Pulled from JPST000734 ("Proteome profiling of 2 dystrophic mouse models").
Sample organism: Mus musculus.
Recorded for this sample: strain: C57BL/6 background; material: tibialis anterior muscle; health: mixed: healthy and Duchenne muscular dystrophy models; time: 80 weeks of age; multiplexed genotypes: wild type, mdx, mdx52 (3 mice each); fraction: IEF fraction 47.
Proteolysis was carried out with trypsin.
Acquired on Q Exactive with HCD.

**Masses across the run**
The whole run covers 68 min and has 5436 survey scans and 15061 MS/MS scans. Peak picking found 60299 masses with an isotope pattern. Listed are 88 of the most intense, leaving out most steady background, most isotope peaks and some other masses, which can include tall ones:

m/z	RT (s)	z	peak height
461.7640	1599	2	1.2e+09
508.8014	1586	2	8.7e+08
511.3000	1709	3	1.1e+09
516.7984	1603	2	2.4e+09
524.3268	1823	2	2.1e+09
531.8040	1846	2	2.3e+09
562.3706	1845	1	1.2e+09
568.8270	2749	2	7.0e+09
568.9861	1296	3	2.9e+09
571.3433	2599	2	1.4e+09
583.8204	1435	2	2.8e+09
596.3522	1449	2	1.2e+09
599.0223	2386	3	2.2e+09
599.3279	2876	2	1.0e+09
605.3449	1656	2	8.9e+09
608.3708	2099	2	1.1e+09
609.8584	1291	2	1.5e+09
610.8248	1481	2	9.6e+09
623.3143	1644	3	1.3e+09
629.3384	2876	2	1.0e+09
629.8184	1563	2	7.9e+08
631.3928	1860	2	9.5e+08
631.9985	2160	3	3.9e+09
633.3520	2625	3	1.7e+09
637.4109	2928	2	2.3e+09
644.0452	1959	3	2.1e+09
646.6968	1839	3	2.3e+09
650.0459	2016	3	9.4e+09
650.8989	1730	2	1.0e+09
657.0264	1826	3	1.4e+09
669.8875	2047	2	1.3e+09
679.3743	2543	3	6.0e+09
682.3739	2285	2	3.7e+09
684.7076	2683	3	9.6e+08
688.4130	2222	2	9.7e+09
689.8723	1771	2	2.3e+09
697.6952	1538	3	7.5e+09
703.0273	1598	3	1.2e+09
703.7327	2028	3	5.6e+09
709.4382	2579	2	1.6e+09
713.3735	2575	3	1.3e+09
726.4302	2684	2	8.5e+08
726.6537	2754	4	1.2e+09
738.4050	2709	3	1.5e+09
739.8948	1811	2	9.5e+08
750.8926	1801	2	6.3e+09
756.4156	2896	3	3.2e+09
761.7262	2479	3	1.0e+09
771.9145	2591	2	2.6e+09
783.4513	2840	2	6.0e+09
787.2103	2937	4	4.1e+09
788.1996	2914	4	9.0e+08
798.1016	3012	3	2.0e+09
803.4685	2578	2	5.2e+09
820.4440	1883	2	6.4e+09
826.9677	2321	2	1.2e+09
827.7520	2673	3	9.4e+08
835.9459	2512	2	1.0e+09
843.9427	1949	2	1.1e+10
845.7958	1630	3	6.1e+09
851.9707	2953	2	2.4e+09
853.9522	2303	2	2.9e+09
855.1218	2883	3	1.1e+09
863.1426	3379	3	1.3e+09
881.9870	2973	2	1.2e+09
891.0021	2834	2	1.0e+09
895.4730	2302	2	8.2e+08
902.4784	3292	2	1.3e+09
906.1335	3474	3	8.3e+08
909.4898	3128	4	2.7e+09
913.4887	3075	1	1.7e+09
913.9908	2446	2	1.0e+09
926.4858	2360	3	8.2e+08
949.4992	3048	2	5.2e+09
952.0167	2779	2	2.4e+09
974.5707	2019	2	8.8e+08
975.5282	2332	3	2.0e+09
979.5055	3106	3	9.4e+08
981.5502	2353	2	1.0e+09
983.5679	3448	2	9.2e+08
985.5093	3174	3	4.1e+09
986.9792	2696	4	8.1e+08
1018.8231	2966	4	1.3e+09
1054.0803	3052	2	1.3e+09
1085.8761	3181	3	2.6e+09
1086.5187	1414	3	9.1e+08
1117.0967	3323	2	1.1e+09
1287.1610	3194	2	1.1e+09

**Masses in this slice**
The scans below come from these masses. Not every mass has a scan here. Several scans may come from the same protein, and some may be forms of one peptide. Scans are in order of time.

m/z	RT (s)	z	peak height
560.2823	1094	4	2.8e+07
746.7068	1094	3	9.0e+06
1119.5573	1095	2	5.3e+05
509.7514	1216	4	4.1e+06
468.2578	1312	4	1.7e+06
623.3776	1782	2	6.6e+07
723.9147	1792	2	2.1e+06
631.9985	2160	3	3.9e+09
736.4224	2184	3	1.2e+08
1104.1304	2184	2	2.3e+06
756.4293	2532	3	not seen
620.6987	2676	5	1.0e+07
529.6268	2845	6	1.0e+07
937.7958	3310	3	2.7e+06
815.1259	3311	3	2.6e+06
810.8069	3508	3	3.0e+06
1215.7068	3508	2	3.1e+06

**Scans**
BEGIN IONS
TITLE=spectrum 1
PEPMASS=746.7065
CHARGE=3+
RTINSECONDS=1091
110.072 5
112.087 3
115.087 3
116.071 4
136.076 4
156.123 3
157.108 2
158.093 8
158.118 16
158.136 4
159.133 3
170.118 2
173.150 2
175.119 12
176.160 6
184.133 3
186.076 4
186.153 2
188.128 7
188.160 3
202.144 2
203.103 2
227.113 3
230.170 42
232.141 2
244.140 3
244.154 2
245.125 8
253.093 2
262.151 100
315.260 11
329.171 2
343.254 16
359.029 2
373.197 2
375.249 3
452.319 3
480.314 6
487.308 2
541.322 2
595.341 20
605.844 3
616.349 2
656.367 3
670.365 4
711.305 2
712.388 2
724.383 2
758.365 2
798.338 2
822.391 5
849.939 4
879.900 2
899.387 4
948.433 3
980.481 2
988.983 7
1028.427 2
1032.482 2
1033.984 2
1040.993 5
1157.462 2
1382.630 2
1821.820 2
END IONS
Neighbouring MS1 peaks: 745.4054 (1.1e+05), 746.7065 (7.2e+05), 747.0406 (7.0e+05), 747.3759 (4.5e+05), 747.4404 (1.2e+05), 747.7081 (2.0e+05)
Leading candidate: [+229.1629]-LHDEK[+229.1629]EETSGNYDSR - 99%
Protein: Protein diaphanous homolog 1 (Diaph1, O08808)
Explained peaks:
mz,ion
110.072,imm(H)
112.087,imm(R-NH3)
136.076,imm(Y)
157.108,y1-H2O
158.093,y1-NH3
175.119,y1
230.170,tag ion
244.140,y2-H2O
245.125,y2-NH3
253.093,int(HD)
262.151,y2
315.260,a1
343.254,b1
452.319,a2
480.314,b2
487.308,int(EK[+229.1629])
541.322,b5++
595.341,b3
605.844,b6++
616.349,int(EK[+229.1629]E)
670.365,b7++
711.305,y6
724.383,b4
798.338,y7
822.391,y12++
849.939,b11++
879.900,y13++
899.387,y8
948.433,y14++
988.983,b13++
1028.427,y9
1157.462,y10

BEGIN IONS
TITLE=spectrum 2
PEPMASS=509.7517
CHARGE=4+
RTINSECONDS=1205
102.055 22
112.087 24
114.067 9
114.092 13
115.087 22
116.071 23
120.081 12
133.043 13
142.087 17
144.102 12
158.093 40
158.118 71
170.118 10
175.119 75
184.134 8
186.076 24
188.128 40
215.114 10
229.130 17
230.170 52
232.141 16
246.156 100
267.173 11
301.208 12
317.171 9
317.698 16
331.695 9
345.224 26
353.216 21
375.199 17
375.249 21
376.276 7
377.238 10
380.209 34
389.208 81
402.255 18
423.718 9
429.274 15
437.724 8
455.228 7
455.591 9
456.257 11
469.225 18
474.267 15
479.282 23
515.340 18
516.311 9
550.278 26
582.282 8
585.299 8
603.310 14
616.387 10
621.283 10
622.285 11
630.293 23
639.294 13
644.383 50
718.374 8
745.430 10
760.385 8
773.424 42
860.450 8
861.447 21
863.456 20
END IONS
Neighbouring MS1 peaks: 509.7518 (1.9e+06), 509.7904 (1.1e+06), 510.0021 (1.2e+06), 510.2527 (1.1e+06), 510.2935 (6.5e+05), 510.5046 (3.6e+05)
Leading candidate: [+229.1629]-FREDC[+57.0215]PQDREELGR - 99%
Protein: FAD-linked sulfhydryl oxidase ALR (Gfer, P56213)
Explained peaks:
mz,ion
102.055,imm(E)
112.087,imm(R-NH3)
120.081,imm(F)
133.043,imm(C(cam))
158.093,y1-NH3
175.119,y1
215.114,y2-NH3
230.170,tag ion
232.141,y2
267.173,b2++
331.695,b3++
345.224,y3
377.238,b1
380.209,y6++
389.208,b4++
437.724,y7++
456.257,y4-H2O
469.225,b5++
474.267,y4
516.311,b2-NH3
550.278,y9++
585.299,y5-H2O
603.310,y5
630.293,y10++
639.294,b8++
760.385,b4-NH3

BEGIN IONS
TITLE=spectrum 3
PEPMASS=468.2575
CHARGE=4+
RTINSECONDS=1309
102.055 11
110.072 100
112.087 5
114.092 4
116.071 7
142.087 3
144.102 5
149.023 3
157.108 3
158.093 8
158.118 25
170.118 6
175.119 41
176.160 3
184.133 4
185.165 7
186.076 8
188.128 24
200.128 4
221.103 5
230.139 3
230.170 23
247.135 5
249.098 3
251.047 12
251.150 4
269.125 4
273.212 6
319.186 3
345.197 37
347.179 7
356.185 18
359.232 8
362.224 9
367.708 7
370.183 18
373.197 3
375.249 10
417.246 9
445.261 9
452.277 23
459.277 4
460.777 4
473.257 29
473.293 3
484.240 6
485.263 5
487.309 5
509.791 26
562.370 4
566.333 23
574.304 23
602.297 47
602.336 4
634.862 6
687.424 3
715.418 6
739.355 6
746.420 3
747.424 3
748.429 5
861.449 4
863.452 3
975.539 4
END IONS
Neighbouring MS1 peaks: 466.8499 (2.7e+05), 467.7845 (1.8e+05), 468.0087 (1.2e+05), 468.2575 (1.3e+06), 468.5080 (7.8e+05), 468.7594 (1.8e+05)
Leading candidate: [+229.1629]-DQEHLDK[+229.1629]EIER - 99%
Protein: p53 and DNA damage-regulated protein 1 (Pdrg1, P59048)
Explained peaks:
mz,ion
102.055,imm(E)
110.072,imm(H)
112.087,imm(R-NH3)
157.108,y1-H2O
158.093,y1-NH3
175.119,y1
230.170,tag ion
251.150,int(HL)
345.197,b1
370.183,b4++
417.246,y3
445.261,a2
452.277,y5++
473.257,b2
473.293,int(DK[+229.1629])
484.240,b6++
485.263,b8+++
487.309,int(K[+229.1629]E)
509.791,y6++
566.333,y7++
574.304,a3
602.297,b3
602.336,int(DK[+229.1629]E)
634.862,y8++
715.418,int(LDK[+229.1629]E)
739.355,b4

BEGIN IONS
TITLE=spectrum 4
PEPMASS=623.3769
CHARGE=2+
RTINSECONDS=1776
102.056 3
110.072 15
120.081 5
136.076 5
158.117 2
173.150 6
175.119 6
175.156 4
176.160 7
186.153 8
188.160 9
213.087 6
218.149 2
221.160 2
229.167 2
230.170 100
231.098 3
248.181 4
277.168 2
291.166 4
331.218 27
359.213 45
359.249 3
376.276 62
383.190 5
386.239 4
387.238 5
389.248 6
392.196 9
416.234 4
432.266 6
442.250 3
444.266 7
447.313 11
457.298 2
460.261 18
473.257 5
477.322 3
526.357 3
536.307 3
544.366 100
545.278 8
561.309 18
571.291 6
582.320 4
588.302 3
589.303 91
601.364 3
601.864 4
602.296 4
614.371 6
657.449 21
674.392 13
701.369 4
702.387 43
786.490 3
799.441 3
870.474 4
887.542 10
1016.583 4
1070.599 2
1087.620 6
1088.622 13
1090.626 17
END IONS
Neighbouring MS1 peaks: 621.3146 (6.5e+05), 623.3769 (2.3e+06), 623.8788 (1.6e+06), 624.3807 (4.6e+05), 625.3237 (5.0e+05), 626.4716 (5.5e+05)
Leading candidate: [+229.1629]-ETELPAK[+229.1629] - 99%
Protein: Plectin (Plec, Q9QXS1)
Explained peaks:
mz,ion
102.056,imm(E)
213.087,int(TE-H2O)
230.170,tag ion
231.098,int(TE)
331.218,a1
359.213,b1
359.249,y1-NH3
376.276,y1
432.266,a2
442.250,b2-H2O
447.313,y2
460.261,b2
526.357,y3-H2O
544.366,y3
561.309,a3
571.291,b3-H2O
589.303,b3
614.371,p-H2O++
657.449,y4
674.392,a4
702.387,b4
786.490,y5
799.441,b5
870.474,b6
887.542,y6

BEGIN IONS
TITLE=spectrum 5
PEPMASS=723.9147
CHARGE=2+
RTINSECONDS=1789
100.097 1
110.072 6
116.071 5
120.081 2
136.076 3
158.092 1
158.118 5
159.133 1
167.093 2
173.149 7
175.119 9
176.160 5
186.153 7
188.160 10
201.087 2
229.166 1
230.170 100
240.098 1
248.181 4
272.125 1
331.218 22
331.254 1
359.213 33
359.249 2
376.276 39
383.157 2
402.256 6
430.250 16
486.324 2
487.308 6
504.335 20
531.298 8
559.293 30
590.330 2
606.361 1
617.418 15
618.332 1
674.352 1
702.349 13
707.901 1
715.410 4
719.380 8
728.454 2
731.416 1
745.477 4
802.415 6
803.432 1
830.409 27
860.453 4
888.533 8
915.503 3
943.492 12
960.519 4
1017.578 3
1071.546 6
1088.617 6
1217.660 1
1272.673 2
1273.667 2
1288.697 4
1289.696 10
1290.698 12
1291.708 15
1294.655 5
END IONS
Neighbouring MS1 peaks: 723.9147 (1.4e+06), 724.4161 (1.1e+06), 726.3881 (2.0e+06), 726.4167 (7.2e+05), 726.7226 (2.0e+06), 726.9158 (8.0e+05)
Leading candidate: [+229.1629]-EAEE[+14.0157]QLQK[+229.1629] - 90%
Protein: Plectin (Plec, Q9QXS1)
Explained peaks:
mz,ion
201.087,int(AE)
230.170,tag ion
272.125,int(E[+14.0157]Q)
331.218,a1
359.213,b1
359.249,y1-NH3
376.276,y1
402.256,a2
430.250,b2
486.324,y2-H2O
487.308,y2-NH3
504.335,y2
531.298,a3
559.293,b3
617.418,y3
674.352,a4
702.349,b4
728.454,y4-NH3
745.477,y4
802.415,a5
830.409,b5
888.533,y5
915.503,a6
943.492,b6
1017.578,y6
1071.546,b7
1088.617,y7

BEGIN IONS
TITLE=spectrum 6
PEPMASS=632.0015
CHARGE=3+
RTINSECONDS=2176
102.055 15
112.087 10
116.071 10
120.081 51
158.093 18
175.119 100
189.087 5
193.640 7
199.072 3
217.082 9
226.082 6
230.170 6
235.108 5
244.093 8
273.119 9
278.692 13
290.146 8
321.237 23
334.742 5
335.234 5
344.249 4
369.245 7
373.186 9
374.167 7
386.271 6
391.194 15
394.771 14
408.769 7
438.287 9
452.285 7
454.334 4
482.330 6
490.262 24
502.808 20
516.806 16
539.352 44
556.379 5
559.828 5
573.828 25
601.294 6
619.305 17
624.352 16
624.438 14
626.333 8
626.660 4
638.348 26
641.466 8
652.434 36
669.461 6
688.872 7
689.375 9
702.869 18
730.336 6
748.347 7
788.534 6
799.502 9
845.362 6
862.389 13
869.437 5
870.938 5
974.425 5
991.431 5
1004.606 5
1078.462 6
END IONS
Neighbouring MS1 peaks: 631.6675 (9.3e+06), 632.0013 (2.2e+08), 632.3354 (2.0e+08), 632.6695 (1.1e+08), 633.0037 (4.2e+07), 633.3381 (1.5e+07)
Leading candidate: [+229.1629]-RIGIFSENEEVTDR - 99%
Protein: Sarcoplasmic/endoplasmic reticulum calcium ATPase 1 (Atp2a1, Q8R429)
Explained peaks:
mz,ion
102.055,imm(E)
112.087,imm(R-NH3)
120.081,imm(F)
158.093,y1-NH3
175.119,y1
189.087,int(SE-CO)
193.640,b1++
199.072,int(SE-H2O)
217.082,int(SE)
226.082,int(EN-H2O)
230.170,tag ion
235.108,int(FS)
244.093,int(EN)
273.119,y2-NH3
278.692,b3++
290.146,y2
335.234,b4++
373.186,y3-H2O
374.167,y3-NH3
386.271,b1
391.194,y3
408.769,b5++
452.285,b6++
482.330,b2-NH3
490.262,y4
516.806,b7++
539.352,b3-NH3
556.379,b3
573.828,b8++
601.294,y5-H2O
619.305,y5
638.348,b9++
641.466,a4
652.434,b4-NH3
669.461,b4
702.869,b10++
730.336,y6-H2O
748.347,y6
799.502,b5-NH3
845.362,y7-NH3
862.389,y7
991.431,y8
1078.462,y9

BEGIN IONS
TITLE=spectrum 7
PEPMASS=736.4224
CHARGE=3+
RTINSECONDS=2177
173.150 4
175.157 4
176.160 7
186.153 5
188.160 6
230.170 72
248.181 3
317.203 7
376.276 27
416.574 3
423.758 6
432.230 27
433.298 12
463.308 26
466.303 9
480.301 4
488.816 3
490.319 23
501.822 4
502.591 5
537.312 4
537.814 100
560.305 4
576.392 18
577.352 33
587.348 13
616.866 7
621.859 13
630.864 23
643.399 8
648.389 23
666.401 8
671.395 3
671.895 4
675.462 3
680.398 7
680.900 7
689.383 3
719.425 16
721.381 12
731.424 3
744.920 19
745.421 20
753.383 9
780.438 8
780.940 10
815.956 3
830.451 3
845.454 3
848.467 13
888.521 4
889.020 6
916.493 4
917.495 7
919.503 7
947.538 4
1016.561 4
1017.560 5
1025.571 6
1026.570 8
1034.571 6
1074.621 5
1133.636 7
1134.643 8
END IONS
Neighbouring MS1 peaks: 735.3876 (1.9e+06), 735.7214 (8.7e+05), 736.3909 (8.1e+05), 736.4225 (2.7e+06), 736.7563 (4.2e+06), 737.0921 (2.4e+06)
Leading candidate: [+229.1629]-SDGK[+229.1629]IDVSVEAASGGK[+229.1629] - 99%
Protein: Dihydrolipoyl dehydrogenase, mitochondrial (Dld, O08749)
Explained peaks:
mz,ion
230.170,tag ion
317.203,b1
376.276,y1
423.758,b4++
432.230,b2
433.298,y2
480.301,b5++
490.319,y3
537.814,b6++
577.352,y4
587.348,b7++
621.859,b8-H2O++
630.864,b8++
643.399,int(DGK[+229.1629]I)
648.389,y5
671.395,b9-H2O++
671.895,b9-H2O++ iso1
680.398,b9++
680.900,b9++ iso1
719.425,y6
744.920,b10++
745.421,b10++ iso1
780.438,b11++
780.940,b11++ iso1
815.956,b12++
830.451,y7-H2O
848.467,y7
888.521,y14++
889.020,y14++ iso1
916.493,b15++
947.538,y8
1016.561,y9-H2O
1017.560,y9-H2O iso1
1034.571,y9
1074.621,b6
1133.636,y10
1134.643,y10 iso1

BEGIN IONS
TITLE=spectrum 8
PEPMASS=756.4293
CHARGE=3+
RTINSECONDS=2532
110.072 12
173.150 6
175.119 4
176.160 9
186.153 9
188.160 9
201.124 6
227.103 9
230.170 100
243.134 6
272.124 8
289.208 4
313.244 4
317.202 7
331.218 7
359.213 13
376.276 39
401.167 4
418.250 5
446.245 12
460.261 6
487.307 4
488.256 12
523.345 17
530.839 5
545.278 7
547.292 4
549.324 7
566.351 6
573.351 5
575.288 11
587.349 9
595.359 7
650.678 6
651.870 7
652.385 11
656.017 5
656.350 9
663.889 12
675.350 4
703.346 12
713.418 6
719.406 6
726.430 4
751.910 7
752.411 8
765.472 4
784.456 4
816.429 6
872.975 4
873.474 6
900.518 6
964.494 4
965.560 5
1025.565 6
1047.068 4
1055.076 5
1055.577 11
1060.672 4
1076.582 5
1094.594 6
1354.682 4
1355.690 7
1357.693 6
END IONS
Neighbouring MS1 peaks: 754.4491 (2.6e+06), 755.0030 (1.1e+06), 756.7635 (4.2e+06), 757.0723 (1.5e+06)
Leading candidate: [+229.1629]-SEEQLK[+229.1629]EE[+14.0157]GIEFK[+229.1629] - 85%
Protein: Dihydrolipoyl dehydrogenase, mitochondrial (Dld, O08749)
Explained peaks:
mz,ion
230.170,tag ion
289.208,a1
317.202,b1
376.276,y1
418.250,a2
446.245,b2
523.345,y2
547.292,a3
575.288,b3
587.349,b6++
651.870,b7++
652.385,y3
675.350,a4
703.346,b4
726.430,y8++
751.910,b9++
752.411,b9++ iso1
765.472,y4
816.429,b5
872.975,b11++
873.474,b11++ iso1
965.560,y6
1076.582,y7-H2O
1094.594,y7

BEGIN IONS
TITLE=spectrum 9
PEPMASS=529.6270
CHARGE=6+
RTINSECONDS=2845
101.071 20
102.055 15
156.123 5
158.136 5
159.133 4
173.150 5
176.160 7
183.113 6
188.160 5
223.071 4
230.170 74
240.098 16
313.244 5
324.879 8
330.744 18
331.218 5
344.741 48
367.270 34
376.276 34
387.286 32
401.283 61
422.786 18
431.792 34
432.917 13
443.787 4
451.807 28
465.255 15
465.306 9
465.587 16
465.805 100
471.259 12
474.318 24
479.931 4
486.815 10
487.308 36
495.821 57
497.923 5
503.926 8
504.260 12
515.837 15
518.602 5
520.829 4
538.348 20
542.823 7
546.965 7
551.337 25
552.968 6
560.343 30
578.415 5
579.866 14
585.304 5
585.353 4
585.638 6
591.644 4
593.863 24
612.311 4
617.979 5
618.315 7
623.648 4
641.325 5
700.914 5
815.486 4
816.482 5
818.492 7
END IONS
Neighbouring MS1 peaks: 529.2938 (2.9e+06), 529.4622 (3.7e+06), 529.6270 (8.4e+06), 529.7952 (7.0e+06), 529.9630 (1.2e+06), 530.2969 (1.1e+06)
Leading candidate: unidentified

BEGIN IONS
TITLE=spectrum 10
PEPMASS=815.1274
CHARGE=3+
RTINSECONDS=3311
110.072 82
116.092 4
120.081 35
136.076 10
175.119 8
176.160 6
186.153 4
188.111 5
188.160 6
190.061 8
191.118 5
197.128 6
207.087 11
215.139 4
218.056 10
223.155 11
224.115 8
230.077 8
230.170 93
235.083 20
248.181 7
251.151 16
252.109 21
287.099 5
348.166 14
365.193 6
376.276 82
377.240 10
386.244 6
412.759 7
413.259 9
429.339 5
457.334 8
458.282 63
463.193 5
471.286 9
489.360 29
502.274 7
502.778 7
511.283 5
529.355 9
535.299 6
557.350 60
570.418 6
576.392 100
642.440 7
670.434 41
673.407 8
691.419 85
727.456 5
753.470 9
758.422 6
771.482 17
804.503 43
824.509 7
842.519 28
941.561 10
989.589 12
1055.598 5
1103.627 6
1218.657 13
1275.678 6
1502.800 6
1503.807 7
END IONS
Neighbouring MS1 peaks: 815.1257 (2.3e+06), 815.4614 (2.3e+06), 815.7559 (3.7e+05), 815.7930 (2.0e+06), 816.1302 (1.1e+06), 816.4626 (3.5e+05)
Leading candidate: [+229.1629]-K[+100.0160]VITAFNDGLNHLDSLK[+229.1629] - 90%
Protein: Beta-globin (Hbbt1, A8DUK2)
Explained peaks:
mz,ion
110.072,imm(H)
120.081,imm(F)
197.128,int(IT-H2O)
215.139,int(IT)
223.155,int(HL-CO)
224.115,int(NH-CO)
230.077,int(ND)
230.170,tag ion
251.151,int(HL)
252.109,int(NH)
287.099,int(NDG)
365.193,int(LNH)
376.276,y1
377.240,b4-H2O++
386.244,b4++
412.759,b5-H2O++
458.282,b1
471.286,y6++
489.360,y2
529.355,a2
557.350,b2
576.392,y3
642.440,a3
670.434,b3
673.407,y4-H2O
691.419,y4
753.470,b4-H2O
771.482,b4
804.503,y5
824.509,b5-H2O
842.519,b5
941.561,y6
989.589,b6
1055.598,y7
1103.627,b7
1218.657,b8
1275.678,b9
1502.800,b11
1503.807,b11 iso1

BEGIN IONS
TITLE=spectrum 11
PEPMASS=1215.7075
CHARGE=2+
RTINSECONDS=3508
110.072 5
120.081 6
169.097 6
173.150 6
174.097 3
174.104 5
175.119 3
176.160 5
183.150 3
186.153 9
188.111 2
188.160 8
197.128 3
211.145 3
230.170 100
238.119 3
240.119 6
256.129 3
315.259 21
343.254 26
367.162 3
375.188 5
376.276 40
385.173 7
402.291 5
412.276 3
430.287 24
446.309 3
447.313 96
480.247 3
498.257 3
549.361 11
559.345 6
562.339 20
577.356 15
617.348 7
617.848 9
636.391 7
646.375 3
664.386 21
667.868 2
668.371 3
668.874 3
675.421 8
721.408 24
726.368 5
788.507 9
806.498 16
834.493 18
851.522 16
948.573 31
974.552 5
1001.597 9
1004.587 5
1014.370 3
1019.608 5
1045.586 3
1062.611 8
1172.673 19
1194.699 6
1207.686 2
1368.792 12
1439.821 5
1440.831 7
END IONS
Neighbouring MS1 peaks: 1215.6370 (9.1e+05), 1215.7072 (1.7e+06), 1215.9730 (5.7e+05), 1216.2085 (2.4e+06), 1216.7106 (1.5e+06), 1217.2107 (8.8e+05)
Leading candidate: [+229.1629]-LSFSGLRAPVPASELLDAK[+229.1629] picked at isotope +1 - 90%
Protein: Plectin (Plec, Q9QXS1)
Explained peaks:
mz,ion
120.081,imm(F)
169.097,int(AP)
197.128,int(PV)
230.170,tag ion
238.119,int(PAS-H2O)
256.129,int(PAS)
315.259,a1
343.254,b1
376.276,y1
385.173,int(PASE)
402.291,a2
412.276,b2-H2O
430.287,b2
447.313,y2
498.257,int(PASEL)
549.361,a3
559.345,b3-H2O
562.339,y3
577.356,b3
636.391,a4
646.375,b4-H2O
664.386,b4
675.421,y4
721.408,b5
788.507,y5
806.498,a6
834.493,b6
1004.587,y7
1172.673,y9
1368.792,y11
1439.821,y12
1440.831,y12 iso1

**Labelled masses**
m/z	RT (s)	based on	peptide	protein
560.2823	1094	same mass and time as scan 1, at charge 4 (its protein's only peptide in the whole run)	[+229.1629]-LHDEK[+229.1629]EETSGNYDSR	Diaph1 (rests on one peptide)
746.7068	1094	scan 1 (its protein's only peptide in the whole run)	[+229.1629]-LHDEK[+229.1629]EETSGNYDSR	Diaph1 (rests on one peptide)
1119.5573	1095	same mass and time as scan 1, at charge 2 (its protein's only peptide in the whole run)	[+229.1629]-LHDEK[+229.1629]EETSGNYDSR	Diaph1 (rests on one peptide)
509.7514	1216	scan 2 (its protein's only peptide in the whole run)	[+229.1629]-FREDC[+57.0215]PQDREELGR	Gfer (rests on one peptide)
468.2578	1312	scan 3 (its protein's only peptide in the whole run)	[+229.1629]-DQEHLDK[+229.1629]EIER	Pdrg1 (rests on one peptide)
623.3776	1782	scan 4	[+229.1629]-ETELPAK[+229.1629]	Plec
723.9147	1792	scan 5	[+229.1629]-EAEE[+14.0157]QLQK[+229.1629]	Plec
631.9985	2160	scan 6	[+229.1629]-RIGIFSENEEVTDR	Atp2a1
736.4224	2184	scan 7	[+229.1629]-SDGK[+229.1629]IDVSVEAASGGK[+229.1629]	Dld
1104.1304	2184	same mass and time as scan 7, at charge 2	[+229.1629]-SDGK[+229.1629]IDVSVEAASGGK[+229.1629]	Dld
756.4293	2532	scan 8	[+229.1629]-SEEQLK[+229.1629]EE[+14.0157]GIEFK[+229.1629]	Dld
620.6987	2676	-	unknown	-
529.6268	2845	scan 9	unknown	-
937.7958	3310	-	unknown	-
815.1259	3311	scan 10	[+229.1629]-K[+100.0160]VITAFNDGLNHLDSLK[+229.1629]	Hbbt1
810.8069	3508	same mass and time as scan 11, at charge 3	[+229.1629]-LSFSGLRAPVPASELLDAK[+229.1629] picked at isotope +1	Plec
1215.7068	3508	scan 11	[+229.1629]-LSFSGLRAPVPASELLDAK[+229.1629] picked at isotope +1	Plec

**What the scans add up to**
- Scans 4, 5 and 11: 3 peptides of Plectin (Plec, Q9QXS1). These scans cover residues 474-480, 878-885 and 3447-3465 of its 4691 residues.
- Scans 7 and 8: 2 peptides of Dihydrolipoyl dehydrogenase, mitochondrial (Dld, O08749). These scans cover residues 285-300 and 405-417 of its 509 residues.